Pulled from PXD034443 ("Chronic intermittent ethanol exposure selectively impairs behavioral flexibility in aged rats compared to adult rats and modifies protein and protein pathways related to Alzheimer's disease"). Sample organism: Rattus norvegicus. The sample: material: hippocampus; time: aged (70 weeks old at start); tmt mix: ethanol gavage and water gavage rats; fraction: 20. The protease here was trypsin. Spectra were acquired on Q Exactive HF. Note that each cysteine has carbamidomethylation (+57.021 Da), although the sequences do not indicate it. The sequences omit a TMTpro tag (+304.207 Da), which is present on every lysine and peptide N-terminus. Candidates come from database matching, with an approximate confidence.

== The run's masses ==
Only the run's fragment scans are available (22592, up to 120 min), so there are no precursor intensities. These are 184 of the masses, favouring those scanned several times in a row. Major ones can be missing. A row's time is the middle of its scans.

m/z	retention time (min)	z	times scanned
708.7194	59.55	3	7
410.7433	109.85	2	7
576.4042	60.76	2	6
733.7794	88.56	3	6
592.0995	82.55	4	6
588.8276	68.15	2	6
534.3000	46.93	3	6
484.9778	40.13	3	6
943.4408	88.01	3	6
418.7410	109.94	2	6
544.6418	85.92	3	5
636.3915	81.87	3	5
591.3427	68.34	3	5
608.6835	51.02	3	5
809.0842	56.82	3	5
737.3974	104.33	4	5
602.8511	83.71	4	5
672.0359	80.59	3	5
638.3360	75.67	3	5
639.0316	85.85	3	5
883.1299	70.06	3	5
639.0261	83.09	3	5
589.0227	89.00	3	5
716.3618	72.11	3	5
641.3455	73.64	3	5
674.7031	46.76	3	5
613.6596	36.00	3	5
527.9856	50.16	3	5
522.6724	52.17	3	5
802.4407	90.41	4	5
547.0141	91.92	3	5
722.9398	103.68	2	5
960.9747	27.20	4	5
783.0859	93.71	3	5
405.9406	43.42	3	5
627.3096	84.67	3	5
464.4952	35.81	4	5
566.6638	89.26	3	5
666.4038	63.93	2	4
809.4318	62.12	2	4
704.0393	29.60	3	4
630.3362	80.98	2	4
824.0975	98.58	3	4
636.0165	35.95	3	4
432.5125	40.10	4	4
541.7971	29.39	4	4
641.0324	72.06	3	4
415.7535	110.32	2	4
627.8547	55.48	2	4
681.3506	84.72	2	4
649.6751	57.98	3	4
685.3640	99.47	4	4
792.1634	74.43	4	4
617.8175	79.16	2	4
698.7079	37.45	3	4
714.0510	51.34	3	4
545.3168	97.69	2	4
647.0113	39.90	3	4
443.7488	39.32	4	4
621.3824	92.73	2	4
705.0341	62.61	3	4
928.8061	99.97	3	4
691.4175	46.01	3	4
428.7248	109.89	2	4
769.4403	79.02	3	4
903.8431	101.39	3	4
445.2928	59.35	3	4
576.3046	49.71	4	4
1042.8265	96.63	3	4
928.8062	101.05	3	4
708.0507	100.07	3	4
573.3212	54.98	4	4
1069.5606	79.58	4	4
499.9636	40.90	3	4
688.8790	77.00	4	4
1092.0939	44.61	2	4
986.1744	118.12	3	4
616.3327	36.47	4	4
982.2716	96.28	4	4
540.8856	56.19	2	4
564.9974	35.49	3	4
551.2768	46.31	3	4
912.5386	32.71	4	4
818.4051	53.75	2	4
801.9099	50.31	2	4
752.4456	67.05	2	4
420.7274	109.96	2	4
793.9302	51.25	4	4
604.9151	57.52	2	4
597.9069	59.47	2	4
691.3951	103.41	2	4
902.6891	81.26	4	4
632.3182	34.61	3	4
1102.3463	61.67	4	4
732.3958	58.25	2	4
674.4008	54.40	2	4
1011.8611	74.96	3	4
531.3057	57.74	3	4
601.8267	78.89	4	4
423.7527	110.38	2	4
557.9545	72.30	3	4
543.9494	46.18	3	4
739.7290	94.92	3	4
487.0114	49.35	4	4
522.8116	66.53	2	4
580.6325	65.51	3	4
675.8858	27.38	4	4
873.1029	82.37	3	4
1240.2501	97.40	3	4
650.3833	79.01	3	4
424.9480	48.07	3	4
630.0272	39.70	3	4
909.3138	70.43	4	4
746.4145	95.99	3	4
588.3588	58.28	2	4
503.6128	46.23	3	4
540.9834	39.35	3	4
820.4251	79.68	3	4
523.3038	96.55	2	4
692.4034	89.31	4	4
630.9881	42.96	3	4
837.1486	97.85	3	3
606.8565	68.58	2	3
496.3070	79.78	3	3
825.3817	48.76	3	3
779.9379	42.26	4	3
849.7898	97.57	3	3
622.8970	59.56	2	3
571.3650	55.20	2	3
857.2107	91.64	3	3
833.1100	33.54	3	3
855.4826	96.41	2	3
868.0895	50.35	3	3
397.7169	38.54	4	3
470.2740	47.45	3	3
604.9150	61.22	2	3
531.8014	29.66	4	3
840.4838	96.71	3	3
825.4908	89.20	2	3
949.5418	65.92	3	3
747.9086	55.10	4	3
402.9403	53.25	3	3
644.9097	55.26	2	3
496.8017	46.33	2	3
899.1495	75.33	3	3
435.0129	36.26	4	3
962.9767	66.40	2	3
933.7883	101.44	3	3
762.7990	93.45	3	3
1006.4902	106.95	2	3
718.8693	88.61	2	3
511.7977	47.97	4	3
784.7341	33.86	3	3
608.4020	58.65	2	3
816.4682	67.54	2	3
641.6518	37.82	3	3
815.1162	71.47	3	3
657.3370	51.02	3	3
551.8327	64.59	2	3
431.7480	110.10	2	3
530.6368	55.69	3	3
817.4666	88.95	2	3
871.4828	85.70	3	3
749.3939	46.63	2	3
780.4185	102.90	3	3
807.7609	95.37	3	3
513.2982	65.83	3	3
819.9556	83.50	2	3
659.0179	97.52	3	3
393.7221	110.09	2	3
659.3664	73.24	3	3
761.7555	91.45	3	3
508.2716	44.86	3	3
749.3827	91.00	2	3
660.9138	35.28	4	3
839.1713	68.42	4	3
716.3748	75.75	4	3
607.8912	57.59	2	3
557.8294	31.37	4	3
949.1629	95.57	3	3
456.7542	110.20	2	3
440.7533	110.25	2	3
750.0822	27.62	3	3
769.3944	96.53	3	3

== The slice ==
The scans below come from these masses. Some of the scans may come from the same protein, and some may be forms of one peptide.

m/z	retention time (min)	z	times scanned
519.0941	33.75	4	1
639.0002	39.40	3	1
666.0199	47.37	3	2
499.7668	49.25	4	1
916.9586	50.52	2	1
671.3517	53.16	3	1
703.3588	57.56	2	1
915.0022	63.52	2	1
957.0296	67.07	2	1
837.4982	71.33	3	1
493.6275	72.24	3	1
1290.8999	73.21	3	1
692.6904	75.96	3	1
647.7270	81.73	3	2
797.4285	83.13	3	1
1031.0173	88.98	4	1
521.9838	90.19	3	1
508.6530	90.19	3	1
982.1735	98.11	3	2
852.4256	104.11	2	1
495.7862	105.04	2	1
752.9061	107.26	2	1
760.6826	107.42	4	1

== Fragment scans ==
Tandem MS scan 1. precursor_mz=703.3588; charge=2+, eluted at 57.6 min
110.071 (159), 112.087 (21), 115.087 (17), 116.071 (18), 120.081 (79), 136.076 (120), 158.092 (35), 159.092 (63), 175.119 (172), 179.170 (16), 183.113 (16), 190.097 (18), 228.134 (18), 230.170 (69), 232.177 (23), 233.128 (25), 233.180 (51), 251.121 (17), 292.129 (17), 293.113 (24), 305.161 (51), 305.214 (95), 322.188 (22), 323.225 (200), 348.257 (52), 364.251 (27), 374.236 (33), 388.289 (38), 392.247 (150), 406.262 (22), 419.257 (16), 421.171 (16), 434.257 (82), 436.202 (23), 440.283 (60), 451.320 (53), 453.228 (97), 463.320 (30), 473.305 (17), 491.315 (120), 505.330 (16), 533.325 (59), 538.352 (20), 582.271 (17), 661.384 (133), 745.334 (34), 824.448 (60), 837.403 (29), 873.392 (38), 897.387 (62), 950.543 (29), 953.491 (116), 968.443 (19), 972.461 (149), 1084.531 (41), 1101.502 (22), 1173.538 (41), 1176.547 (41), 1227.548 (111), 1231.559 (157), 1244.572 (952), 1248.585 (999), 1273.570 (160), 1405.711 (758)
Peptide: EVQYEMFR
Probability: 99%
Lower-ranked matches: -
Protein: Teneurin-2 (Tenm2, Q9R1K2)
Matched peaks:
110.071 159 none
112.087 21 immonium R-17
115.087 17 none
116.071 18 none
120.081 79 immonium F
136.076 120 immonium Y
158.092 35 y1-17
159.092 63 none
175.119 172 y1
179.170 16 none
183.113 16 none
190.097 18 none
228.134 18 none
230.170 69 none
232.177 23 none
233.128 25 none
233.180 51 none
251.121 17 none
292.129 17 none
293.113 24 none
305.161 51 y2-17
305.214 95 tag ion
322.188 22 y2
323.225 200 none
348.257 52 none
364.251 27 none
374.236 33 none
388.289 38 none
392.247 150 none
406.262 22 a1
419.257 16 none
421.171 16 int QYE
434.257 82 b1
436.202 23 y3-17
440.283 60 none
451.320 53 none
453.228 97 y3
463.320 30 none
473.305 17 none
491.315 120 none
505.330 16 a2
533.325 59 b2
538.352 20 none
582.271 17 y4
661.384 133 b3
745.334 34 y5
824.448 60 b4
837.403 29 none
873.392 38 y6
897.387 62 none
950.543 29 none
953.491 116 b5
968.443 19 none
972.461 149 y7
1084.531 41 b6
1101.502 22 none
1173.538 41 none
1176.547 41 none
1227.548 111 none
1231.559 157 none
1244.572 952 none
1248.585 999 none
1273.570 160 none
1405.711 758 parent

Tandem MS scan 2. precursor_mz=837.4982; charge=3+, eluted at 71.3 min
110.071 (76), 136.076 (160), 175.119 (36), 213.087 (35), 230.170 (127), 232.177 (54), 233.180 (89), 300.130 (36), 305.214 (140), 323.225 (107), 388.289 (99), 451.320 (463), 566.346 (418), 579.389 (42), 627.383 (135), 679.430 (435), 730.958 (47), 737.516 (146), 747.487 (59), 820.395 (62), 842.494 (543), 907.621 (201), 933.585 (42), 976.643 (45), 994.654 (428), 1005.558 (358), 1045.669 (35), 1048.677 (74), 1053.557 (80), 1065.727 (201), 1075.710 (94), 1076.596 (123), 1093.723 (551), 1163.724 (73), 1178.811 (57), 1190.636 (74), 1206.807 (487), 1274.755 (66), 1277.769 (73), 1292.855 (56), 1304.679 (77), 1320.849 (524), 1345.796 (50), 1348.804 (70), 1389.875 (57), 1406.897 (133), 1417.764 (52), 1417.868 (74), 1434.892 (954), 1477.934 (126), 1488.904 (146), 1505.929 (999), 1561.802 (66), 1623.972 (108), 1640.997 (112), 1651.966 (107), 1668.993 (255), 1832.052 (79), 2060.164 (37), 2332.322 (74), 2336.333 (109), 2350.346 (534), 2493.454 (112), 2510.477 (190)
Peptide: KVASVLNNAYYLDK
Probability: 99%
Lower-ranked matches: -
Protein: Teneurin-2 (Tenm2, Q9R1K2)
Matched peaks:
110.071 76 none
136.076 160 immonium Y
175.119 36 none
213.087 35 none
230.170 127 none
232.177 54 none
233.180 89 none
300.130 36 int NNA
305.214 140 tag ion
323.225 107 none
388.289 99 none
451.320 463 y1
566.346 418 y2
579.389 42 none
627.383 135 none
679.430 435 y3
730.958 47 none
737.516 146 b1
747.487 59 none
820.395 62 none
842.494 543 y4
907.621 201 b3
933.585 42 none
976.643 45 b4-18
994.654 428 b4
1005.558 358 y5
1045.669 35 none
1048.677 74 none
1053.557 80 none
1065.727 201 a5
1075.710 94 b5-18
1076.596 123 y6
1093.723 551 b5
1163.724 73 none
1178.811 57 a6
1190.636 74 y7
1206.807 487 b6
1274.755 66 none
1277.769 73 none
1292.855 56 a7
1304.679 77 y8
1320.849 524 b7
1345.796 50 none
1348.804 70 none
1389.875 57 none
1406.897 133 a8
1417.764 52 y9
1417.868 74 b8-17
1434.892 954 b8
1477.934 126 a9
1488.904 146 b9-17
1505.929 999 b9
1561.802 66 none
1623.972 108 none
1640.997 112 a10
1651.966 107 b10-17
1668.993 255 b10
1832.052 79 b11
2060.164 37 b13
2332.322 74 none
2336.333 109 none
2350.346 534 none
2493.454 112 none
2510.477 190 parent

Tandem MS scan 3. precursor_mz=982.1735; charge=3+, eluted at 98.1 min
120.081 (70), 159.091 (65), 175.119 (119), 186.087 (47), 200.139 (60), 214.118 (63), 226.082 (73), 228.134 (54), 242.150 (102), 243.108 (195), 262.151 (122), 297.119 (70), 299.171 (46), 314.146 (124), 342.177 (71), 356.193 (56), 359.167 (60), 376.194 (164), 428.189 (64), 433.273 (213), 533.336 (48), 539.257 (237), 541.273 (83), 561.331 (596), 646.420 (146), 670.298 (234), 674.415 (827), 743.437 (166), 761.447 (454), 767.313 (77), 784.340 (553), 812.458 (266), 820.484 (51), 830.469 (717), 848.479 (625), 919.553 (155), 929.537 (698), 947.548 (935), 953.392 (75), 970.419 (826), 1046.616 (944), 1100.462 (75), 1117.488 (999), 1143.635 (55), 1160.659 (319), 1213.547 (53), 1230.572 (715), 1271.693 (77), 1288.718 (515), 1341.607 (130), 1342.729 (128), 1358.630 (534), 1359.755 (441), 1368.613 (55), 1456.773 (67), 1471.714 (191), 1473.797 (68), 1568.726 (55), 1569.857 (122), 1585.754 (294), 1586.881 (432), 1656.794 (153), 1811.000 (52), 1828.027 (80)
Peptide: QQISSVVNQANLQLFWNMYNSR
Probability: 99%
Lower-ranked matches: -
Protein: Protein NDRG4 (Ndrg4, Q9Z2L9)
Matched peaks:
120.081 70 immonium F
159.091 65 immonium W
175.119 119 y1
186.087 47 int AN
200.139 60 int NL-28
214.118 63 int VN
226.082 73 none
228.134 54 int NL
242.150 102 int QI
243.108 195 int NQ
262.151 122 y2
297.119 70 none
299.171 46 int ANL
314.146 124 int NQA
342.177 71 int VNQ
356.193 56 int NLQ
359.167 60 y3-17
376.194 164 y3
428.189 64 int NQAN
433.273 213 b1
533.336 48 a2
539.257 237 y4
541.273 83 none
561.331 596 b2
646.420 146 a3
670.298 234 y5
674.415 827 b3
743.437 166 b4-18
761.447 454 b4
767.313 77 y6-17
784.340 553 y6
812.458 266 none
820.484 51 a5
830.469 717 b5-18
848.479 625 b5
919.553 155 a6
929.537 698 b6-18
947.548 935 b6
953.392 75 y7-17
970.419 826 y7
1046.616 944 b7
1100.462 75 y8-17
1117.488 999 y8
1143.635 55 b8-17
1160.659 319 b8
1213.547 53 y9-17
1230.572 715 y9
1271.693 77 b9-17
1288.718 515 b9
1341.607 130 y10-17
1342.729 128 b10-17
1358.630 534 y10
1359.755 441 b10
1368.613 55 none
1456.773 67 b11-17
1471.714 191 y11
1473.797 68 b11
1568.726 55 y12-17
1569.857 122 b12-17
1585.754 294 y12
1586.881 432 b12
1656.794 153 y13
1811.000 52 b14-17
1828.027 80 b14

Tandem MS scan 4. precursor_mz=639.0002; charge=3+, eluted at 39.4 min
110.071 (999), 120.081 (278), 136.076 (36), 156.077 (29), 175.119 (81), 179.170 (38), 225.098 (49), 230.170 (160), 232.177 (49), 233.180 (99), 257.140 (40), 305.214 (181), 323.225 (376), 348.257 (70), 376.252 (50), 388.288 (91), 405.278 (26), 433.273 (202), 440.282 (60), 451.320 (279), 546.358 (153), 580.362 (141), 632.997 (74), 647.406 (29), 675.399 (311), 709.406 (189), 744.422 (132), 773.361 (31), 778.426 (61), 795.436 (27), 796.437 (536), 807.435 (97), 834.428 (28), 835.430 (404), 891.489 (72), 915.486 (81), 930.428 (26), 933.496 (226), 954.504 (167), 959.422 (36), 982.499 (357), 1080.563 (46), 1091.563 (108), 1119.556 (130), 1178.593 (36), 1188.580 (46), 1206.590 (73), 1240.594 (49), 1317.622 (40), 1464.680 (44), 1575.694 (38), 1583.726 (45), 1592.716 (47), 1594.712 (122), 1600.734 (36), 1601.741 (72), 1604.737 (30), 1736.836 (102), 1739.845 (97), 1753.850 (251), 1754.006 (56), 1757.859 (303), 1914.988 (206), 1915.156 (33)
Peptide: QLECFHSEEK
Probability: 99%
Lower-ranked matches: -
Protein: Pecanex-like protein (Pcnx4, F1M711)
Matched peaks:
110.071 999 immonium H
120.081 278 immonium F
136.076 36 none
156.077 29 none
175.119 81 none
179.170 38 none
225.098 49 int HS
230.170 160 none
232.177 49 none
233.180 99 none
257.140 40 none
305.214 181 tag ion
323.225 376 none
348.257 70 none
376.252 50 none
388.288 91 none
405.278 26 a1
433.273 202 b1
440.282 60 none
451.320 279 y1
546.358 153 b2
580.362 141 y2
632.997 74 parent-18(3+)
647.406 29 a3
675.399 311 b3
709.406 189 y3
744.422 132 none
773.361 31 none
778.426 61 y4-18
795.436 27 none
796.437 536 y4
807.435 97 a4
834.428 28 none
835.430 404 b4
891.489 72 none
915.486 81 y5-18
930.428 26 none
933.496 226 y5
954.504 167 a5
959.422 36 none
982.499 357 b5
1080.563 46 y6
1091.563 108 a6
1119.556 130 b6
1178.593 36 a7
1188.580 46 b7-18
1206.590 73 b7
1240.594 49 y7
1317.622 40 b8-18
1464.680 44 b9
1575.694 38 none
1583.726 45 none
1592.716 47 none
1594.712 122 none
1600.734 36 none
1601.741 72 none
1604.737 30 none
1736.836 102 none
1739.845 97 none
1753.850 251 none
1754.006 56 none
1757.859 303 none
1914.988 206 parent
1915.156 33 none

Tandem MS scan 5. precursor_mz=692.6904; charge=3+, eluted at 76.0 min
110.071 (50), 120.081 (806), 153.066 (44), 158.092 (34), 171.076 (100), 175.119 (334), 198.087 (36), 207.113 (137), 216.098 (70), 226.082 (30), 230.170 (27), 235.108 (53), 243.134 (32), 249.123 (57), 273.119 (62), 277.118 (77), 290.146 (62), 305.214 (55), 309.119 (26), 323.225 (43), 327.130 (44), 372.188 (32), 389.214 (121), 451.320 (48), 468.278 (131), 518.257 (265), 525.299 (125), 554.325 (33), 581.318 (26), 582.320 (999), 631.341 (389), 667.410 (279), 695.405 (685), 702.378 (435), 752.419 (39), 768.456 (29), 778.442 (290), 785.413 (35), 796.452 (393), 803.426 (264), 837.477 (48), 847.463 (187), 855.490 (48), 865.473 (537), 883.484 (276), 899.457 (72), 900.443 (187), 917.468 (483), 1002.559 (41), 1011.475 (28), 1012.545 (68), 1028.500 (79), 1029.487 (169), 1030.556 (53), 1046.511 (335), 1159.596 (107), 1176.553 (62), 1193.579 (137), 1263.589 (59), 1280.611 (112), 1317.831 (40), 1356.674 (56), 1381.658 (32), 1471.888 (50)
Peptide: YGGITSFENTAIEVDR
Probability: 99%
Lower-ranked matches: -
Protein: Sodium-dependent proline transporter (Slc6a7, P28573)
Matched peaks:
110.071 50 none
120.081 806 immonium F
153.066 44 none
158.092 34 y1-17
171.076 100 none
175.119 334 y1
198.087 36 int NT-18
207.113 137 int SF-28
216.098 70 int NT
226.082 30 none
230.170 27 none
235.108 53 int SF
243.134 32 int IE
249.123 57 int FE-28
273.119 62 y2-17
277.118 77 int FE
290.146 62 y2
305.214 55 tag ion
309.119 26 none
323.225 43 none
327.130 44 none
372.188 32 y3-17
389.214 121 y3
451.320 48 none
468.278 131 b1
518.257 265 y4
525.299 125 b2
554.325 33 a3
581.318 26 none
582.320 999 b3
631.341 389 y5
667.410 279 a4
695.405 685 b4
702.378 435 y6
752.419 39 none
768.456 29 a5
778.442 290 b5-18
785.413 35 y7-18
796.452 393 b5
803.426 264 y7
837.477 48 none
847.463 187 none
855.490 48 a6
865.473 537 b6-18
883.484 276 b6
899.457 72 y8-18
900.443 187 y8-17
917.468 483 y8
1002.559 41 a7
1011.475 28 none
1012.545 68 b7-18
1028.500 79 y9-18
1029.487 169 y9-17
1030.556 53 b7
1046.511 335 y9
1159.596 107 b8
1176.553 62 y10-17
1193.579 137 y10
1263.589 59 y11-17
1280.611 112 y11
1317.831 40 none
1356.674 56 b10-18
1381.658 32 y12
1471.888 50 none

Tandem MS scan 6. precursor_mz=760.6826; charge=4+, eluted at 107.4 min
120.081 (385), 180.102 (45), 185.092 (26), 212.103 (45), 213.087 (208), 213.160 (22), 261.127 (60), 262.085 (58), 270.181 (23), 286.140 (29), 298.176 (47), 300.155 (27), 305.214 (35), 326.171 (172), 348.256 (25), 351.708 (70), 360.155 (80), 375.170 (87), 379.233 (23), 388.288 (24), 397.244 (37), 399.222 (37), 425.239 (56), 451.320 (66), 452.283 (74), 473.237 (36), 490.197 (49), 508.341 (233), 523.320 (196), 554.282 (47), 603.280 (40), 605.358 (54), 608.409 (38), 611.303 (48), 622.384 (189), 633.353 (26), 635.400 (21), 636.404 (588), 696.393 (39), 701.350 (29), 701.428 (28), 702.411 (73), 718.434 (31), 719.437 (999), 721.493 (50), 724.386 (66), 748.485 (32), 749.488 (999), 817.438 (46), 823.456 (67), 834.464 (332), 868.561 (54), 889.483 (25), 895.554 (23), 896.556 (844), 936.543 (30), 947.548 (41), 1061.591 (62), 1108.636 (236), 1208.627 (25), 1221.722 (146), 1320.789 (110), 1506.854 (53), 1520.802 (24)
Peptide: FALIFPDLVEGLVLM[+15.9949]NIDPNGK
Probability: 99%
Lower-ranked matches: -
Protein: Protein NDRG4 (Ndrg4, Q9Z2L9)
Matched peaks:
120.081 385 immonium F
180.102 45 none
185.092 26 int PD-28
212.103 45 int PN
213.087 208 int PD
213.160 22 int LV
261.127 60 int LM[+15.9949]
262.085 58 int M[+15.9949]N
270.181 23 int GLV
286.140 29 int VEG
298.176 47 none
300.155 27 int EGL
305.214 35 tag ion
326.171 172 int PDL
348.256 25 none
351.708 70 y4-17(2+)
360.155 80 int FPD
375.170 87 int LM[+15.9949]N
379.233 23 none
388.288 24 none
397.244 37 none
399.222 37 int LVEG
425.239 56 int PDLV
451.320 66 y1
452.283 74 b1
473.237 36 int IFPD
490.197 49 int M[+15.9949]NID
508.341 233 y2
523.320 196 b2
554.282 47 int PDLVE
603.280 40 none
605.358 54 y3-17
608.409 38 a3
611.303 48 int PDLVEG
622.384 189 y3
633.353 26 none
635.400 21 none
636.404 588 b3
696.393 39 none
701.350 29 none
701.428 28 y4-18
702.411 73 y4-17
718.434 31 none
719.437 999 y4
721.493 50 a4
724.386 66 none
748.485 32 none
749.488 999 b4
817.438 46 y5-17
823.456 67 none
834.464 332 y5
868.561 54 a5
889.483 25 none
895.554 23 none
896.556 844 b5
936.543 30 none
947.548 41 y6
1061.591 62 y7
1108.636 236 b7
1208.627 25 y8
1221.722 146 b8
1320.789 110 b9
1506.854 53 b11
1520.802 24 none

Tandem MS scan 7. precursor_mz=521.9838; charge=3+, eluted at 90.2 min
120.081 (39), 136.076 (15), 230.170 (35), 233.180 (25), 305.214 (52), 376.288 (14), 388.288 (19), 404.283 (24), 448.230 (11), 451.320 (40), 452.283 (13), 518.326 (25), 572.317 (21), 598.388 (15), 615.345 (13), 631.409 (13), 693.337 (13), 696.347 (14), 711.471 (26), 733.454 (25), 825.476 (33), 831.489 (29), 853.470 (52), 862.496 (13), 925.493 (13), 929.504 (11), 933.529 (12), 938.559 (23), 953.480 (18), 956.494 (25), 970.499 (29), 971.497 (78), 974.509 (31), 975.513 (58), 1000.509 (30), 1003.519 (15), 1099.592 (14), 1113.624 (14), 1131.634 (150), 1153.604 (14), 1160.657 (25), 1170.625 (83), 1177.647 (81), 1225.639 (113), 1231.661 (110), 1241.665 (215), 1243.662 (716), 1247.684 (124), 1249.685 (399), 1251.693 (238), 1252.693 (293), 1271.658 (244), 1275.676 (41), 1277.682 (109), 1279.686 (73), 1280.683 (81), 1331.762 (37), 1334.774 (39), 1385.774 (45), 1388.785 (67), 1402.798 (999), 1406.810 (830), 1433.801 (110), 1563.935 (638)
Peptide: VNLAELFK and a sodium ion in place of a proton (+21.982 Da), position not fixed by the fragments
Probability: 40%
Lower-ranked matches: -
Protein: Peroxiredoxin-5, mitochondrial (Prdx5, Q9R063), if the peptide is right
Matched peaks:
120.081 39 immonium F
136.076 15 none
230.170 35 none
233.180 25 none
305.214 52 tag ion
376.288 14 a1
388.288 19 none
404.283 24 b1
448.230 11 none
451.320 40 y1
452.283 13 none
518.326 25 b2
572.317 21 y7-17(2+)
598.388 15 y2
615.345 13 none
631.409 13 b3
693.337 13 none
696.347 14 none
711.471 26 y3
733.454 25 none
825.476 33 a5
831.489 29 none
853.470 52 b5
862.496 13 y4
925.493 13 none
929.504 11 none
933.529 12 y5
938.559 23 none
953.480 18 none
956.494 25 none
970.499 29 none
971.497 78 none
974.509 31 none
975.513 58 none
1000.509 30 none
1003.519 15 none
1099.592 14 none
1113.624 14 b7
1131.634 150 none
1153.604 14 none
1160.657 25 y7
1170.625 83 none
1177.647 81 none
1225.639 113 none
1231.661 110 none
1241.665 215 none
1243.662 716 none
1247.684 124 none
1249.685 399 none
1251.693 238 none
1252.693 293 none
1271.658 244 none
1275.676 41 none
1277.682 109 none
1279.686 73 none
1280.683 81 none
1331.762 37 none
1334.774 39 none
1385.774 45 none
1388.785 67 none
1402.798 999 none
1406.810 830 none
1433.801 110 none
1563.935 638 parent

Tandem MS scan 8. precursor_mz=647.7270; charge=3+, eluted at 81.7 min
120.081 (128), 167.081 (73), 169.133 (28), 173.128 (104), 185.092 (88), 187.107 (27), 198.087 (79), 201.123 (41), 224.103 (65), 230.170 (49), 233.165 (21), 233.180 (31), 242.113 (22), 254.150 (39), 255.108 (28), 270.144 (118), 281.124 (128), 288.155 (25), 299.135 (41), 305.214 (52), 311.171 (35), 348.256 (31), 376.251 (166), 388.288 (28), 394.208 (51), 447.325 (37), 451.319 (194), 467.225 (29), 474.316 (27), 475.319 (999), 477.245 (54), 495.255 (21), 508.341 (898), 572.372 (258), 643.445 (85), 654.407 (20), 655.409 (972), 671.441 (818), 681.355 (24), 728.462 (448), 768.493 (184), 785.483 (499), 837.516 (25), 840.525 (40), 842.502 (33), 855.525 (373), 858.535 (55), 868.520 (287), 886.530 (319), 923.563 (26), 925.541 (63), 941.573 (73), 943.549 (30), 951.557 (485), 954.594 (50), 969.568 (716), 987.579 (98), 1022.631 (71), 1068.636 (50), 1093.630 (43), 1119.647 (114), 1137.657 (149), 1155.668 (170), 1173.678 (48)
Peptide: AVPVGGTTVSLFGK
Probability: 99%
Lower-ranked matches: -
Protein: Phosphatidylinositol 3-kinase catalytic subunit type 3 (Pik3c3, O88763)
Matched peaks:
120.081 128 immonium F
167.081 73 none
169.133 28 none
173.128 104 int TV-28
185.092 88 none
187.107 27 int VS
198.087 79 none
201.123 41 int TV
224.103 65 none
230.170 49 none
233.165 21 none
233.180 31 none
242.113 22 none
254.150 39 int PVG
255.108 28 none
270.144 118 int TVS-18
281.124 128 none
288.155 25 int TVS
299.135 41 none
305.214 52 tag ion
311.171 35 int PVGG
348.256 31 a1
376.251 166 b1
388.288 28 none
394.208 51 none
447.325 37 a2
451.319 194 y1
467.225 29 none
474.316 27 none
475.319 999 b2
477.245 54 none
495.255 21 none
508.341 898 y2
572.372 258 b3
643.445 85 a4
654.407 20 none
655.409 972 y3
671.441 818 b4
681.355 24 none
728.462 448 b5
768.493 184 y4
785.483 499 b6
837.516 25 y5-18
840.525 40 none
842.502 33 none
855.525 373 y5
858.535 55 a7
868.520 287 b7-18
886.530 319 b7
923.563 26 none
925.541 63 none
941.573 73 none
943.549 30 none
951.557 485 none
954.594 50 y6
969.568 716 b8-18
987.579 98 b8
1022.631 71 none
1068.636 50 b9-18
1093.630 43 none
1119.647 114 none
1137.657 149 none
1155.668 170 b10-18
1173.678 48 b10

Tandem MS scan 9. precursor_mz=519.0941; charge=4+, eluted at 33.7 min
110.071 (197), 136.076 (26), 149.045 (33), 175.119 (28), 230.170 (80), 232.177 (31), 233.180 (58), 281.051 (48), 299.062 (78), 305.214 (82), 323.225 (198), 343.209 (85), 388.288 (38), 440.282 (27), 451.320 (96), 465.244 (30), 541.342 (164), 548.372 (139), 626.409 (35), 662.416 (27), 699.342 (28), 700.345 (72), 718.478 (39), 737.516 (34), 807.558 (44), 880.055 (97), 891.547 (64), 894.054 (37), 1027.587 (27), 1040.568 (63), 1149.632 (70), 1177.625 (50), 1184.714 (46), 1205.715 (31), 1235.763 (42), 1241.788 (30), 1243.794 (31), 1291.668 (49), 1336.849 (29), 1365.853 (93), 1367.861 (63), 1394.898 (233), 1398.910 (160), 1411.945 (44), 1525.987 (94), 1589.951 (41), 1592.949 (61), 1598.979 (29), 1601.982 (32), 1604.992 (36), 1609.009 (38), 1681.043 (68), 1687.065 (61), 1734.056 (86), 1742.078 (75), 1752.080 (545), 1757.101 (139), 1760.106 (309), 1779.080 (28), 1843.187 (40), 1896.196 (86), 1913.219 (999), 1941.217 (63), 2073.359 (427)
Peptide: KKLENPK
Probability: 90%
Lower-ranked matches: -
Protein: ATP-dependent RNA helicase DHX29 (Dhx29, D3ZHW0)
Matched peaks:
110.071 197 none
136.076 26 none
149.045 33 none
175.119 28 none
230.170 80 none
232.177 31 none
233.180 58 none
281.051 48 none
299.062 78 none
305.214 82 tag ion
323.225 198 none
343.209 85 none
388.288 38 none
440.282 27 none
451.320 96 y1
465.244 30 none
541.342 164 none
548.372 139 y2
626.409 35 none
662.416 27 y3
699.342 28 none
700.345 72 none
718.478 39 none
737.516 34 b1
807.558 44 none
880.055 97 none
891.547 64 none
894.054 37 none
1027.587 27 none
1040.568 63 none
1149.632 70 none
1177.625 50 none
1184.714 46 none
1205.715 31 none
1235.763 42 none
1241.788 30 none
1243.794 31 none
1291.668 49 none
1336.849 29 y6
1365.853 93 none
1367.861 63 none
1394.898 233 none
1398.910 160 none
1411.945 44 b4
1525.987 94 b5
1589.951 41 none
1592.949 61 none
1598.979 29 none
1601.982 32 none
1604.992 36 none
1609.009 38 none
1681.043 68 none
1687.065 61 none
1734.056 86 none
1742.078 75 none
1752.080 545 none
1757.101 139 none
1760.106 309 none
1779.080 28 none
1843.187 40 none
1896.196 86 none
1913.219 999 none
1941.217 63 none
2073.359 427 parent

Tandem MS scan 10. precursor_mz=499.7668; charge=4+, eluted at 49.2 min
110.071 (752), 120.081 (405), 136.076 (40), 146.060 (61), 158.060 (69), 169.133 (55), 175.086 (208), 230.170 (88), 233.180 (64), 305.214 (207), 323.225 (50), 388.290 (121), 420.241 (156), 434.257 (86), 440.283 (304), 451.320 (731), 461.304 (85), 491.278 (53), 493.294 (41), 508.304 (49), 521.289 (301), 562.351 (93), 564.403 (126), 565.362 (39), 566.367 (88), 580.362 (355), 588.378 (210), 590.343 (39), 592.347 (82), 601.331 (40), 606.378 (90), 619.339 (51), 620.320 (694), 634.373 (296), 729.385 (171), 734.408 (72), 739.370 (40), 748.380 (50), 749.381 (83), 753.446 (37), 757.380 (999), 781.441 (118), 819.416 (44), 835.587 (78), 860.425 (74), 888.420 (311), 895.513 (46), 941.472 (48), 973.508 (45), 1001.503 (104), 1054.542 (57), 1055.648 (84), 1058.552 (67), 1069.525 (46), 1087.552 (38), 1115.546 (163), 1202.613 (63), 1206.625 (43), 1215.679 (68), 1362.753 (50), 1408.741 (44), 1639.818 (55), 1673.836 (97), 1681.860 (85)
Peptide: EGEHMINW[+15.9949]VEK
Probability: 90%
Lower-ranked matches: EGEHM[+15.9949]INWVEK, 5%
Positional isomers that this scan does not fully resolve.
Protein: ATP synthase peripheral stalk subunit b, mitochondrial (Atp5pb, P19511)
Matched peaks for the leading candidate:
110.071 752 immonium H
120.081 405 none
136.076 40 none
146.060 61 none
158.060 69 none
169.133 55 none
175.086 208 none
230.170 88 none
233.180 64 none
305.214 207 tag ion
323.225 50 none
388.290 121 none
420.241 156 none
434.257 86 b1
440.283 304 none
451.320 731 y1
461.304 85 none
491.278 53 b2
493.294 41 none
508.304 49 none
521.289 301 none
562.351 93 y2-18
564.403 126 none
565.362 39 none
566.367 88 none
580.362 355 y2
588.378 210 none
590.343 39 none
592.347 82 none
601.331 40 none
606.378 90 none
619.339 51 none
620.320 694 b3
634.373 296 none
729.385 171 a4
734.408 72 none
739.370 40 b4-18
748.380 50 none
749.381 83 none
753.446 37 none
757.380 999 b4
781.441 118 none
819.416 44 none
835.587 78 none
860.425 74 a5
888.420 311 b5
895.513 46 none
941.472 48 none
973.508 45 a6
1001.503 104 b6
1054.542 57 none
1055.648 84 none
1058.552 67 none
1069.525 46 none
1087.552 38 a7
1115.546 163 b7
1202.613 63 none
1206.625 43 none
1215.679 68 none
1362.753 50 none
1408.741 44 none
1639.818 55 none
1673.836 97 none
1681.860 85 none

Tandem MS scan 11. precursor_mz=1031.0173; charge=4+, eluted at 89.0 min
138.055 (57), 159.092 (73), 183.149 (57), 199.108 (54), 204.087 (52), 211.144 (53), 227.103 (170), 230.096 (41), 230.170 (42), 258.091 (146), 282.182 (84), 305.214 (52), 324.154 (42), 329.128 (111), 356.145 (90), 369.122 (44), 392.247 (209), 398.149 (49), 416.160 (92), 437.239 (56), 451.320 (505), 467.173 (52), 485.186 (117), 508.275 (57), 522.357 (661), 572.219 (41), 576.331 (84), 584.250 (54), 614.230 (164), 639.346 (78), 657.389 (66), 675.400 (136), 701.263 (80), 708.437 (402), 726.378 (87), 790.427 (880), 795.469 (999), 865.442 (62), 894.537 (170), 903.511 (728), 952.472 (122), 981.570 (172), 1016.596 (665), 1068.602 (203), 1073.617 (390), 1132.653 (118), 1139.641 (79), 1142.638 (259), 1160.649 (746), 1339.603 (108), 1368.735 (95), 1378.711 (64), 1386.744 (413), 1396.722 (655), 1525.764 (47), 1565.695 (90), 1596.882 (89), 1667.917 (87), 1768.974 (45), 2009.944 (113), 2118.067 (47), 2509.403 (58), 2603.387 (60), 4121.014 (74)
Peptide: SPSVDLLGSPEPLATQQSPEEEEPCASSVSWAK
Probability: 99%
Lower-ranked matches: -
Protein: Mitochondrial antiviral-signaling protein (Mavs, Q66HG9)
Matched peaks:
138.055 57 none
159.092 73 immonium W
183.149 57 int PL-28
199.108 54 int PE-28
204.087 52 none
211.144 53 int PL
227.103 170 int PE
230.096 41 int PC-28
230.170 42 none
258.091 146 int PC
282.182 84 int PLA
305.214 52 tag ion
324.154 42 int PEP
329.128 111 int PCA
356.145 90 int PEE
369.122 44 none
392.247 209 b1
398.149 49 none
416.160 92 int PCAS
437.239 56 int PEPL
451.320 505 y1
467.173 52 none
485.186 117 int PEEE
508.275 57 int PEPLA
522.357 661 y2
572.219 41 none
576.331 84 b3
584.250 54 none
614.230 164 int PEEEE
639.346 78 int PLATQQ
657.389 66 b4-18
675.400 136 b4
701.263 80 none
708.437 402 y3
726.378 87 none
790.427 880 b5
795.469 999 y4
865.442 62 none
894.537 170 y5
903.511 728 b6
952.472 122 none
981.570 172 y6
1016.596 665 b7
1068.602 203 y7
1073.617 390 b8
1132.653 118 a9
1139.641 79 y8
1142.638 259 b9-18
1160.649 746 b9
1339.603 108 none
1368.735 95 b11-18
1378.711 64 y10-18
1386.744 413 b11
1396.722 655 y10
1525.764 47 y11
1565.695 90 none
1596.882 89 b13
1667.917 87 b14
1768.974 45 b15
2009.944 113 y15
2118.067 47 none
2509.403 58 none
2603.387 60 none
4121.014 74 none

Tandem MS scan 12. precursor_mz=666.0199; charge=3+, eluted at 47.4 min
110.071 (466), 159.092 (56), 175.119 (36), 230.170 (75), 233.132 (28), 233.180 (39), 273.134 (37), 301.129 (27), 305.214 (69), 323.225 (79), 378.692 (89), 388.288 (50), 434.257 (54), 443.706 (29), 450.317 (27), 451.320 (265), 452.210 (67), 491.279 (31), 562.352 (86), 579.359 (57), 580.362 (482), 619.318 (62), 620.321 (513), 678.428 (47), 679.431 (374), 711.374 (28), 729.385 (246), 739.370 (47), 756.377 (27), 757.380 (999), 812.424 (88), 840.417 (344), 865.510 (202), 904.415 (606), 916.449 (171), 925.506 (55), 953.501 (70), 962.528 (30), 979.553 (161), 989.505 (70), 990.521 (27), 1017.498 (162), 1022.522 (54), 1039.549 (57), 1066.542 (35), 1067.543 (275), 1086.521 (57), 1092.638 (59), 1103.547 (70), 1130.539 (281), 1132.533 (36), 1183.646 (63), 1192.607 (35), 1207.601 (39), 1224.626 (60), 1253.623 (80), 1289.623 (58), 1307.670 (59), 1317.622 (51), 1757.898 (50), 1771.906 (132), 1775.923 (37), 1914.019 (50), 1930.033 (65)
The same neutral mass as scan 10, at another charge, but 2 min earlier. A modification may sit on another residue here, which would move the fragments between the two sites. Shared peaks include scan 10's b1, b2, b3, b4, y1 and y2.
Peptide: EGEHM[+15.9949]INWVEK
Probability: 99%
Lower-ranked matches: -
Protein: ATP synthase peripheral stalk subunit b, mitochondrial (Atp5pb, P19511)
Matched peaks:
110.071 466 immonium H
159.092 56 immonium W
175.119 36 none
230.170 75 none
233.132 28 none
233.180 39 none
273.134 37 int NW-28
301.129 27 int NW
305.214 69 tag ion
323.225 79 none
378.692 89 none
388.288 50 none
434.257 54 b1
443.706 29 b5-18(2+)
450.317 27 none
451.320 265 y1
452.210 67 none
491.279 31 b2
562.352 86 y2-18
579.359 57 none
580.362 482 y2
619.318 62 none
620.321 513 b3
678.428 47 none
679.431 374 y3
711.374 28 none
729.385 246 a4
739.370 47 b4-18
756.377 27 none
757.380 999 b4
812.424 88 none
840.417 344 b5-64
865.510 202 y4
904.415 606 b5
916.449 171 none
925.506 55 none
953.501 70 b6-64
962.528 30 y5-17
979.553 161 y5
989.505 70 a6
990.521 27 none
1017.498 162 b6
1022.522 54 none
1039.549 57 none
1066.542 35 none
1067.543 275 b7-64
1086.521 57 none
1092.638 59 y6
1103.547 70 none
1130.539 281 none
1132.533 36 none
1183.646 63 none
1192.607 35 none
1207.601 39 none
1224.626 60 none
1253.623 80 b8-64
1289.623 58 a8
1307.670 59 none
1317.622 51 b8
1757.898 50 none
1771.906 132 none
1775.923 37 none
1914.019 50 none
1930.033 65 none

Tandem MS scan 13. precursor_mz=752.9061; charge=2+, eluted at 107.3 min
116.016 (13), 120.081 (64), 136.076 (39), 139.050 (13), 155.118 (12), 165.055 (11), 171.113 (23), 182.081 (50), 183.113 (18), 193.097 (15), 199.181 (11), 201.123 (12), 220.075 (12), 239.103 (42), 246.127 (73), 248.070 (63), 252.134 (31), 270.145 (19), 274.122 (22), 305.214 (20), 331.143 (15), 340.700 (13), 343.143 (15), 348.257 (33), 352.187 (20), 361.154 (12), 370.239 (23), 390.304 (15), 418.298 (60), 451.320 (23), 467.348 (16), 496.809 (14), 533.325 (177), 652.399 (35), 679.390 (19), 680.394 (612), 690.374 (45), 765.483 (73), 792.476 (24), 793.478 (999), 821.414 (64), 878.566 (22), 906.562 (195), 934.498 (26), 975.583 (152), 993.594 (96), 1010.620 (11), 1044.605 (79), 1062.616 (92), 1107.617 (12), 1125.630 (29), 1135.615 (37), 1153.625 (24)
Peptide: LDFLLSCIGY
Probability: 99%
Lower-ranked matches: -
Protein: Sodium-dependent proline transporter (Slc6a7, P28573)
Matched peaks:
116.016 13 none
120.081 64 immonium F
136.076 39 immonium Y
139.050 13 none
155.118 12 none
165.055 11 none
171.113 23 int IG
182.081 50 y1
183.113 18 int LS-18
193.097 15 none
199.181 11 none
201.123 12 int LS
220.075 12 int SC-28
239.103 42 y2
246.127 73 int CI-28
248.070 63 int SC
252.134 31 none
270.145 19 none
274.122 22 int CI
305.214 20 tag ion
331.143 15 int CIG
340.700 13 none
343.143 15 int LSC-18
348.257 33 none
352.187 20 y3
361.154 12 int LSC
370.239 23 none
390.304 15 a1
418.298 60 b1
451.320 23 none
467.348 16 none
496.809 14 none
533.325 177 b2
652.399 35 a3
679.390 19 none
680.394 612 b3
690.374 45 none
765.483 73 a4
792.476 24 none
793.478 999 b4
821.414 64 none
878.566 22 a5
906.562 195 b5
934.498 26 none
975.583 152 b6-18
993.594 96 b6
1010.620 11 none
1044.605 79 none
1062.616 92 none
1107.617 12 none
1125.630 29 a7
1135.615 37 b7-18
1153.625 24 b7

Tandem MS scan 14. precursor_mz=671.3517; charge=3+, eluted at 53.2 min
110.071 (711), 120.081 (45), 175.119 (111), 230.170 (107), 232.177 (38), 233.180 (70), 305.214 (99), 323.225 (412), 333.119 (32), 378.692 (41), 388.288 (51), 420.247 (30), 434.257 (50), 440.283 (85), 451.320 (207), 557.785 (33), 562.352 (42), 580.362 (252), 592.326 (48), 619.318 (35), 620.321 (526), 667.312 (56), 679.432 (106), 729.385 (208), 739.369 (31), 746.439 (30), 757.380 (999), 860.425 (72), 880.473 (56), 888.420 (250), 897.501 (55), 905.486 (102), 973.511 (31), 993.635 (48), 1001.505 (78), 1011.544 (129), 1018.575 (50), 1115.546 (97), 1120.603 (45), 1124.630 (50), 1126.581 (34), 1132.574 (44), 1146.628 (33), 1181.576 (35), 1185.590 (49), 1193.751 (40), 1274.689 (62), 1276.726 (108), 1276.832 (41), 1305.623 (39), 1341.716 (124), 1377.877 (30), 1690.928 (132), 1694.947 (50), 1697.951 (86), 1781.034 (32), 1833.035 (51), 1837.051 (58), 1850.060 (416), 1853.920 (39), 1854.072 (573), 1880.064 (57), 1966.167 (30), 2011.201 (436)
Against scan 10, this peptide measures about 16.00 Da heavier. Shared peaks include scan 10's b1, b3, b4, b5, b6, b7, y1 and y2.
Peptide: EGEHMINW[+31.9898]VEK
Probability: 90%
Lower-ranked matches: -
Protein: ATP synthase peripheral stalk subunit b, mitochondrial (Atp5pb, P19511)
Matched peaks:
110.071 711 immonium H
120.081 45 none
175.119 111 none
230.170 107 none
232.177 38 none
233.180 70 none
305.214 99 tag ion
323.225 412 none
333.119 32 int NW[+31.9898]
378.692 41 none
388.288 51 none
420.247 30 none
434.257 50 b1
440.283 85 none
451.320 207 y1
557.785 33 none
562.352 42 y2-18
580.362 252 y2
592.326 48 a3
619.318 35 none
620.321 526 b3
667.312 56 b8(2+)
679.432 106 y3
729.385 208 a4
739.369 31 b4-18
746.439 30 none
757.380 999 b4
860.425 72 a5
880.473 56 y4-17
888.420 250 b5
897.501 55 y4
905.486 102 none
973.511 31 a6
993.635 48 none
1001.505 78 b6
1011.544 129 y5
1018.575 50 none
1115.546 97 b7
1120.603 45 none
1124.630 50 y6
1126.581 34 none
1132.574 44 none
1146.628 33 none
1181.576 35 none
1185.590 49 none
1193.751 40 none
1274.689 62 none
1276.726 108 none
1276.832 41 none
1305.623 39 none
1341.716 124 none
1377.877 30 none
1690.928 132 none
1694.947 50 none
1697.951 86 none
1781.034 32 none
1833.035 51 none
1837.051 58 none
1850.060 416 none
1853.920 39 none
1854.072 573 none
1880.064 57 none
1966.167 30 none
2011.201 436 none

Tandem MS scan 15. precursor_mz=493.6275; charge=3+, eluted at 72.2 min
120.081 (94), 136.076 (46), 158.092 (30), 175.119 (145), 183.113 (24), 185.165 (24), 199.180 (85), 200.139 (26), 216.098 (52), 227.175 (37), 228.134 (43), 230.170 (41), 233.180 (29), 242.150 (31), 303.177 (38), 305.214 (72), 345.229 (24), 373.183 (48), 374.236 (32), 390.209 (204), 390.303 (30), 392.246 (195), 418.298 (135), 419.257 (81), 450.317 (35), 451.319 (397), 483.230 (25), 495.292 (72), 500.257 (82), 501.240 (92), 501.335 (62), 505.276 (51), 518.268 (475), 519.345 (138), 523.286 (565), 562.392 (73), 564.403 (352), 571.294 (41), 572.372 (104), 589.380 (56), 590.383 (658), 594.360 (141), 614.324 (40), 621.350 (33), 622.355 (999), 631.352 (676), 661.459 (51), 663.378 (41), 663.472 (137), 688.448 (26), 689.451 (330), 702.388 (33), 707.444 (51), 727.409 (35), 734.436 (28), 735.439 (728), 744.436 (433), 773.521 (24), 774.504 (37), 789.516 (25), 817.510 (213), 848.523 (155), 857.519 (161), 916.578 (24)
Peptide: SMVLLLQSQR
Probability: 99%
Lower-ranked matches: -
Protein: Teneurin-2 (Tenm2, Q9R1K2)
Matched peaks:
120.081 94 none
136.076 46 none
158.092 30 y1-17
175.119 145 y1
183.113 24 none
185.165 24 none
199.180 85 int LL-28
200.139 26 none
216.098 52 int QS
227.175 37 int LL
228.134 43 none
230.170 41 none
233.180 29 none
242.150 31 int LQ
303.177 38 y2
305.214 72 tag ion
345.229 24 none
373.183 48 y3-17
374.236 32 none
390.209 204 y3
390.303 30 none
392.246 195 b1
418.298 135 none
419.257 81 none
450.317 35 none
451.319 397 none
483.230 25 none
495.292 72 a2
500.257 82 y4-18
501.240 92 y4-17
501.335 62 none
505.276 51 b2-18
518.268 475 y4
519.345 138 none
523.286 565 b2
562.392 73 none
564.403 352 none
571.294 41 none
572.372 104 none
589.380 56 none
590.383 658 none
594.360 141 a3
614.324 40 y5-17
621.350 33 none
622.355 999 b3
631.352 676 y5
661.459 51 none
663.378 41 none
663.472 137 none
688.448 26 none
689.451 330 none
702.388 33 none
707.444 51 a4
727.409 35 y6-17
734.436 28 none
735.439 728 b4
744.436 433 y6
773.521 24 none
774.504 37 none
789.516 25 none
817.510 213 none
848.523 155 b5
857.519 161 y7
916.578 24 none

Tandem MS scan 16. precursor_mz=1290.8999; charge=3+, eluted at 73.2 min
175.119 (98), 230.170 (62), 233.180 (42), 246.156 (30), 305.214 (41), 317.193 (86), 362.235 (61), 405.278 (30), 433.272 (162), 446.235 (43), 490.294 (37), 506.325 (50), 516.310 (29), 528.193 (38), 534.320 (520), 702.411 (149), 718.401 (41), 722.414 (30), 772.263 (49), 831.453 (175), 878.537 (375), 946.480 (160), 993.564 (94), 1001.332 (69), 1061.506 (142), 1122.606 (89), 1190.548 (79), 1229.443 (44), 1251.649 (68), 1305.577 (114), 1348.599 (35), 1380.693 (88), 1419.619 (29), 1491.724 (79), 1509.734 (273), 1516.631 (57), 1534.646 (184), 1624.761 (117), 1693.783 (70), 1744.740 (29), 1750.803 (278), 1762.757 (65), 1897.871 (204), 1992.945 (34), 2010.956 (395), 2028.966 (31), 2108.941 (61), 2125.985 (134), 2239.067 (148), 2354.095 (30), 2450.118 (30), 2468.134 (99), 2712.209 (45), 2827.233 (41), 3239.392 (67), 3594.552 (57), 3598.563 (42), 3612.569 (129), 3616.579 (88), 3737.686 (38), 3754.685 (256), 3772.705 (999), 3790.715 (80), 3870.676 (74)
Peptide: no peptide assigned

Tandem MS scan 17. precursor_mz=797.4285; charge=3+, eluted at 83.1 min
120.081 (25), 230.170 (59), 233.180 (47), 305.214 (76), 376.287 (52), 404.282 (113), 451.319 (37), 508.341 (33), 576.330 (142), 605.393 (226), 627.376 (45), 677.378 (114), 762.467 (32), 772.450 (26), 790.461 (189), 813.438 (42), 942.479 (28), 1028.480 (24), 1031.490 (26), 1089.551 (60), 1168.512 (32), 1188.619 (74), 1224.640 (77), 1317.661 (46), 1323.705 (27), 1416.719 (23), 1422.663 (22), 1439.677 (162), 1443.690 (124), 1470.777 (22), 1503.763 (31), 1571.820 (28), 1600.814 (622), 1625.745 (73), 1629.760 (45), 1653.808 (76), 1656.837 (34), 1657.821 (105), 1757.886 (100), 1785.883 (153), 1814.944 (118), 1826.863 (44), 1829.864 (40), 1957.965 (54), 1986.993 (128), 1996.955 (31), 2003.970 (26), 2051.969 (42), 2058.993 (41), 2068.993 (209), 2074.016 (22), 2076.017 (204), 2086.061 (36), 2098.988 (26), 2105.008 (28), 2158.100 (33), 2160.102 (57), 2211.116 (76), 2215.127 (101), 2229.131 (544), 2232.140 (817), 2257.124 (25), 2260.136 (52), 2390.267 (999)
Peptide: VGDTIPSVEVFEGEPGK with a sodium ion in place of a proton (+21.982 Da); the site is not settled
Probability: 90%
Lower-ranked matches: -
Protein: Peroxiredoxin-5, mitochondrial (Prdx5, Q9R063)
Matched peaks:
120.081 25 immonium F
230.170 59 none
233.180 47 none
305.214 76 tag ion
376.287 52 a1
404.282 113 b1
451.319 37 y1
508.341 33 y2
576.330 142 b3
605.393 226 y3
627.376 45 none
677.378 114 b4
762.467 32 a5
772.450 26 b5-18
790.461 189 b5
813.438 42 none
942.479 28 none
1028.480 24 none
1031.490 26 none
1089.551 60 none
1168.512 32 none
1188.619 74 none
1224.640 77 b9
1317.661 46 y9
1323.705 27 b10
1416.719 23 y10
1422.663 22 none
1439.677 162 none
1443.690 124 none
1470.777 22 b11
1503.763 31 y11
1571.820 28 none
1600.814 622 y12
1625.745 73 none
1629.760 45 none
1653.808 76 none
1656.837 34 b13
1657.821 105 none
1757.886 100 a14
1785.883 153 b14
1814.944 118 y14
1826.863 44 none
1829.864 40 none
1957.965 54 none
1986.993 128 y16
1996.955 31 none
2003.970 26 none
2051.969 42 none
2058.993 41 none
2068.993 209 none
2074.016 22 none
2076.017 204 none
2086.061 36 none
2098.988 26 none
2105.008 28 none
2158.100 33 none
2160.102 57 none
2211.116 76 none
2215.127 101 none
2229.131 544 none
2232.140 817 none
2257.124 25 none
2260.136 52 none
2390.267 999 parent

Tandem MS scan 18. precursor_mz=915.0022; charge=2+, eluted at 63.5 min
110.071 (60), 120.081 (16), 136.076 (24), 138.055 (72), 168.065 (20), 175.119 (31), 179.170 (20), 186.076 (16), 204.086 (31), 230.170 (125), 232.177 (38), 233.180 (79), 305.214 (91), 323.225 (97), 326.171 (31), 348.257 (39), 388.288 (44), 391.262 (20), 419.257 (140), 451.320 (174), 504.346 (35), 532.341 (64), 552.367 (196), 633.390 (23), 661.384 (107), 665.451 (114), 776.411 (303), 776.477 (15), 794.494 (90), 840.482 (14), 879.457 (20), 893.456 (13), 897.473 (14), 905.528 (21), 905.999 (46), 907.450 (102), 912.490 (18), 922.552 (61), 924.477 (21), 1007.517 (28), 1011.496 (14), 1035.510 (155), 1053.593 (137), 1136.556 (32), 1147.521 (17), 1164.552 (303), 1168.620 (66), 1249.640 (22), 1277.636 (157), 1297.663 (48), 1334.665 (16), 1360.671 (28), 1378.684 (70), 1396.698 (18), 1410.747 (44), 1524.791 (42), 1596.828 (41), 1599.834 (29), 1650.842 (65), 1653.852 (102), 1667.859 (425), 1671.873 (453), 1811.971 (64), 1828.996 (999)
Peptide: NLEDMQEITK
Probability: 99%
Lower-ranked matches: -
Protein: Protein NDRG4 (Ndrg4, Q9Z2L9)
Matched peaks:
110.071 60 none
120.081 16 none
136.076 24 none
138.055 72 none
168.065 20 none
175.119 31 none
179.170 20 none
186.076 16 none
204.086 31 none
230.170 125 none
232.177 38 none
233.180 79 none
305.214 91 tag ion
323.225 97 none
326.171 31 none
348.257 39 none
388.288 44 none
391.262 20 a1
419.257 140 b1
451.320 174 y1
504.346 35 a2
532.341 64 b2
552.367 196 y2
633.390 23 a3
661.384 107 b3
665.451 114 y3
776.411 303 b4
776.477 15 y4-18
794.494 90 y4
840.482 14 none
879.457 20 a5
893.456 13 none
897.473 14 none
905.528 21 y5-17
905.999 46 parent-18(2+)
907.450 102 b5
912.490 18 none
922.552 61 y5
924.477 21 none
1007.517 28 a6
1011.496 14 none
1035.510 155 b6
1053.593 137 y6
1136.556 32 a7
1147.521 17 b7-17
1164.552 303 b7
1168.620 66 y7
1249.640 22 a8
1277.636 157 b8
1297.663 48 y8
1334.665 16 none
1360.671 28 b9-18
1378.684 70 b9
1396.698 18 none
1410.747 44 y9
1524.791 42 none
1596.828 41 none
1599.834 29 none
1650.842 65 none
1653.852 102 none
1667.859 425 none
1671.873 453 none
1811.971 64 none
1828.996 999 parent

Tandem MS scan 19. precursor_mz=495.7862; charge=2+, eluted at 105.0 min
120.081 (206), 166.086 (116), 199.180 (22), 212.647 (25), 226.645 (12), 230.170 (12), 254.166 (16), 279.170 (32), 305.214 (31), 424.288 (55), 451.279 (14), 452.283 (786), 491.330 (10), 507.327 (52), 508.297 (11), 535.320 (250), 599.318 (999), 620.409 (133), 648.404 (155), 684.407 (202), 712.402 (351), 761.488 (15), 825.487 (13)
Peptide: unassigned

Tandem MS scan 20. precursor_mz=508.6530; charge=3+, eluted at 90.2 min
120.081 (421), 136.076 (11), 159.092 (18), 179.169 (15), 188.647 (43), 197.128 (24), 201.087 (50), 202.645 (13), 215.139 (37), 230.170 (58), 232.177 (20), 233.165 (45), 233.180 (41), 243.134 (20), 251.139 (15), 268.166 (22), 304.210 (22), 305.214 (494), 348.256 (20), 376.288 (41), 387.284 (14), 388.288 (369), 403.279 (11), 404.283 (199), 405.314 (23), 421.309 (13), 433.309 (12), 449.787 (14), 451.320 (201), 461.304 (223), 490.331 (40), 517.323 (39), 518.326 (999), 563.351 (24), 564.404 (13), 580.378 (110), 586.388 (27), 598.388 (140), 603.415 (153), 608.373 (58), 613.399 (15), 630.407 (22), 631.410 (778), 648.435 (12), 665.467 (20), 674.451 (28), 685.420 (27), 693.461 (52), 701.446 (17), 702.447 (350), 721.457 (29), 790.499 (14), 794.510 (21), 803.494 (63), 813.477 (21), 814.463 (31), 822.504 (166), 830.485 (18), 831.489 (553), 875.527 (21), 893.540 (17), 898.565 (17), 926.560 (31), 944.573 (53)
Peptide: unidentified

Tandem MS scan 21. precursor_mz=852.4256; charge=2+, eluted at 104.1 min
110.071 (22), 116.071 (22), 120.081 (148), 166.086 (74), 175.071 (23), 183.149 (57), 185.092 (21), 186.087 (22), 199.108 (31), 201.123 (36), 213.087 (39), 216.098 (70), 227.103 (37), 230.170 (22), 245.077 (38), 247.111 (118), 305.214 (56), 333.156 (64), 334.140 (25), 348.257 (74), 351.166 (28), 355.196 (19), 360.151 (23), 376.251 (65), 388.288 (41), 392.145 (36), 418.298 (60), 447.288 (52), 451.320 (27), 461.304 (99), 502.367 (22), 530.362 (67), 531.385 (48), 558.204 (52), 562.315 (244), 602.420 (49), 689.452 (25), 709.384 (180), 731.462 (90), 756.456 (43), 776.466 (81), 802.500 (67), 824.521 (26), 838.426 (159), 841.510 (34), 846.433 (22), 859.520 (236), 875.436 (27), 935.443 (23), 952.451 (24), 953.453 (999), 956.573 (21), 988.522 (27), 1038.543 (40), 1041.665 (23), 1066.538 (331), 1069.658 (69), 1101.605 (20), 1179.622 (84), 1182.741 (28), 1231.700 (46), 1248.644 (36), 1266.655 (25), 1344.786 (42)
Peptide: AADFEDLLSSQGF
Probability: 99%
Lower-ranked matches: -
Protein: Auxilin (Dnajc6, A0A8I6AMT9)
Matched peaks:
110.071 22 none
116.071 22 none
120.081 148 immonium F
166.086 74 y1
175.071 23 int SS
183.149 57 none
185.092 21 none
186.087 22 int QG
199.108 31 none
201.123 36 int LS
213.087 39 none
216.098 70 int SQ
227.103 37 none
230.170 22 none
245.077 38 int ED
247.111 118 none
305.214 56 tag ion
333.156 64 y3-18
334.140 25 y3-17
348.257 74 a1
351.166 28 y3
355.196 19 none
360.151 23 int SSQG
376.251 65 b1
388.288 41 none
392.145 36 int DFE
418.298 60 none
447.288 52 b2
451.320 27 none
461.304 99 none
502.367 22 none
530.362 67 none
531.385 48 none
558.204 52 none
562.315 244 b3
602.420 49 none
689.452 25 none
709.384 180 b4
731.462 90 none
756.456 43 none
776.466 81 none
802.500 67 none
824.521 26 none
838.426 159 b5
841.510 34 none
846.433 22 none
859.520 236 none
875.436 27 none
935.443 23 b6-18
952.451 24 none
953.453 999 b6
956.573 21 none
988.522 27 none
1038.543 40 a7
1041.665 23 none
1066.538 331 b7
1069.658 69 none
1101.605 20 none
1179.622 84 b8
1182.741 28 none
1231.700 46 none
1248.644 36 b9-18
1266.655 25 b9
1344.786 42 none

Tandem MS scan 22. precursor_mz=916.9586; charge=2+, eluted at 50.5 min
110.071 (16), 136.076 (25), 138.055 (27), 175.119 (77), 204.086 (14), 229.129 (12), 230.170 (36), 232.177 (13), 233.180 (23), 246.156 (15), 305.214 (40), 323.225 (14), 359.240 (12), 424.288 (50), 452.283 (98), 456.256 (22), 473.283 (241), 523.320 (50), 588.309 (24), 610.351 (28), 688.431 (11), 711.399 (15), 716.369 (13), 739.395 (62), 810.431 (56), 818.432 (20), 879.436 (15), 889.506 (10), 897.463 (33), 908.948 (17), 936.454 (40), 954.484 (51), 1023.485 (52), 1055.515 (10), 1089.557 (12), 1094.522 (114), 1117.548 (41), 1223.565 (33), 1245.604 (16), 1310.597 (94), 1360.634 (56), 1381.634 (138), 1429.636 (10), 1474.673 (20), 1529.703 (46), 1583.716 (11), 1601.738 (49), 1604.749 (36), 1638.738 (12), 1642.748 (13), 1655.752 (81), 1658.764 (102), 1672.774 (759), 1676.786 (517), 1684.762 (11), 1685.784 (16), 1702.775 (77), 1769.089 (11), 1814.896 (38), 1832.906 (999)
Peptide: FASEASGYQDNIAR
Probability: 99%
Lower-ranked matches: -
Protein: Desmin (Des, P48675)
Matched peaks:
110.071 16 none
136.076 25 immonium Y
138.055 27 none
175.119 77 y1
204.086 14 none
229.129 12 y2-17
230.170 36 none
232.177 13 none
233.180 23 none
246.156 15 y2
305.214 40 tag ion
323.225 14 none
359.240 12 y3
424.288 50 a1
452.283 98 b1
456.256 22 y4-17
473.283 241 y4
523.320 50 b2
588.309 24 y5
610.351 28 b3
688.431 11 none
711.399 15 a4
716.369 13 y6
739.395 62 b4
810.431 56 b5
818.432 20 none
879.436 15 y7
889.506 10 none
897.463 33 b6
908.948 17 none
936.454 40 y8
954.484 51 b7
1023.485 52 y9
1055.515 10 none
1089.557 12 a8
1094.522 114 y10
1117.548 41 b8
1223.565 33 y11
1245.604 16 b9
1310.597 94 y12
1360.634 56 b10
1381.634 138 y13
1429.636 10 none
1474.673 20 b11
1529.703 46 none
1583.716 11 none
1601.738 49 none
1604.749 36 none
1638.738 12 none
1642.748 13 none
1655.752 81 none
1658.764 102 none
1672.774 759 none
1676.786 517 none
1684.762 11 none
1685.784 16 none
1702.775 77 none
1769.089 11 none
1814.896 38 none
1832.906 999 parent

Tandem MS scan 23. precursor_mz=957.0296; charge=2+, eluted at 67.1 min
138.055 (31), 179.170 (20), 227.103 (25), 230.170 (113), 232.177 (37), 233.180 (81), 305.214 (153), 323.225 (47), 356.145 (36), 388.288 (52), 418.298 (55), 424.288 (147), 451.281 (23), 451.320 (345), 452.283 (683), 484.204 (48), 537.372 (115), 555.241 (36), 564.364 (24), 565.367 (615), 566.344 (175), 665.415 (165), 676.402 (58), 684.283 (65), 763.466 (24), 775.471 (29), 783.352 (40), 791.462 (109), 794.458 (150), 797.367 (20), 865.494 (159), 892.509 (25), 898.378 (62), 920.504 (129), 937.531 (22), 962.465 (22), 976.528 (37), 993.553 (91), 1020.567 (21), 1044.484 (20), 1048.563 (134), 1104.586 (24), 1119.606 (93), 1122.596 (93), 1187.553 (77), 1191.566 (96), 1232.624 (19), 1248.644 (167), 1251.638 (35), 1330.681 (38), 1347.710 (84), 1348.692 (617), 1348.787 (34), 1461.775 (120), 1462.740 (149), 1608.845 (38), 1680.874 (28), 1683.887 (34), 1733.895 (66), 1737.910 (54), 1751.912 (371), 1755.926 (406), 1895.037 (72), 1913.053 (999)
Peptide: FLPEEQAEVDK
Probability: 99%
Lower-ranked matches: -
Protein: MTOR-associated protein MEAK7 (Meak7, A0ABK0LQB5)
Matched peaks:
138.055 31 none
179.170 20 none
227.103 25 int PE
230.170 113 none
232.177 37 none
233.180 81 none
305.214 153 tag ion
323.225 47 none
356.145 36 int PEE
388.288 52 none
418.298 55 none
424.288 147 a1
451.281 23 none
451.320 345 y1
452.283 683 b1
484.204 48 int PEEQ
537.372 115 a2
555.241 36 int PEEQA
564.364 24 none
565.367 615 b2
566.344 175 y2
665.415 165 y3
676.402 58 none
684.283 65 int PEEQAE
763.466 24 a4
775.471 29 none
783.352 40 none
791.462 109 b4
794.458 150 y4
797.367 20 none
865.494 159 y5
892.509 25 a5
898.378 62 none
920.504 129 b5
937.531 22 none
962.465 22 none
976.528 37 y6-17
993.553 91 y6
1020.567 21 a6
1044.484 20 none
1048.563 134 b6
1104.586 24 y7-18
1119.606 93 b7
1122.596 93 y7
1187.553 77 none
1191.566 96 none
1232.624 19 none
1248.644 167 b8
1251.638 35 y8
1330.681 38 b9-17
1347.710 84 b9
1348.692 617 y9
1348.787 34 none
1461.775 120 y10
1462.740 149 b10
1608.845 38 none
1680.874 28 none
1683.887 34 none
1733.895 66 none
1737.910 54 none
1751.912 371 none
1755.926 406 none
1895.037 72 none
1913.053 999 parent

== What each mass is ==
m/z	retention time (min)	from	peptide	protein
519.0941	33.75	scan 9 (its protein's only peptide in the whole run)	KKLENPK	Dhx29 (rests on one peptide)
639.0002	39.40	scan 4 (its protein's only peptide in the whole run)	QLECFHSEEK	Pcnx4 (rests on one peptide)
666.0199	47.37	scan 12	EGEHM[+15.9949]INWVEK	Atp5pb
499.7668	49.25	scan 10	EGEHMINW[+15.9949]VEK (site uncertain)	Atp5pb
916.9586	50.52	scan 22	FASEASGYQDNIAR	Des
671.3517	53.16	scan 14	EGEHMINW[+31.9898]VEK	Atp5pb
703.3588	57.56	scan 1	EVQYEMFR	Tenm2
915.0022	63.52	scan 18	NLEDMQEITK	Ndrg4
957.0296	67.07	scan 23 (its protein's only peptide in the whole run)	FLPEEQAEVDK	Meak7 (rests on one peptide)
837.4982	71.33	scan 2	KVASVLNNAYYLDK	Tenm2
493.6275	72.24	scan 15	SMVLLLQSQR	Tenm2
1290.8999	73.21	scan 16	unknown	-
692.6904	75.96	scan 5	YGGITSFENTAIEVDR	Slc6a7
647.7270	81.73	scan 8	AVPVGGTTVSLFGK	Pik3c3
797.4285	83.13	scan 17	VGDTIPSVEVFEGEPGK, carrying a sodium ion in place of a proton (+21.982 Da) at an undetermined site	Prdx5
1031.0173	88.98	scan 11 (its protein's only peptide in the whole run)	SPSVDLLGSPEPLATQQSPEEEEPCASSVSWAK	Mavs (rests on one peptide)
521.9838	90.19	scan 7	VNLAELFK, carrying a sodium ion in place of a proton (+21.982 Da) at an undetermined site (only a guess)	Prdx5, if the peptide is right
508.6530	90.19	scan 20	unknown	-
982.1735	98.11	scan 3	QQISSVVNQANLQLFWNMYNSR	Ndrg4
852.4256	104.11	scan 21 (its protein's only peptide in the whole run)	AADFEDLLSSQGF	Dnajc6 (rests on one peptide)
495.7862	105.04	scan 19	unknown	-
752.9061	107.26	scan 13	LDFLLSCIGY	Slc6a7
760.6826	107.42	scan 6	FALIFPDLVEGLVLM[+15.9949]NIDPNGK	Ndrg4

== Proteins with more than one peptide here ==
- Scans 1, 2 and 15: 3 peptides of Teneurin-2 (Tenm2, Q9R1K2). These scans cover residues 1940-1949, 2162-2169 and 2595-2608 of its 2774 residues.
- Scans 3, 6 and 18: 3 peptides of Protein NDRG4 (Ndrg4, Q9Z2L9). These scans cover residues 52-61, 123-144 and 187-208 of its 352 residues.
- Scans 5 and 13: 2 peptides of Sodium-dependent proline transporter (Slc6a7, P28573). These scans cover residues 44-53 and 611-626 of its 637 residues.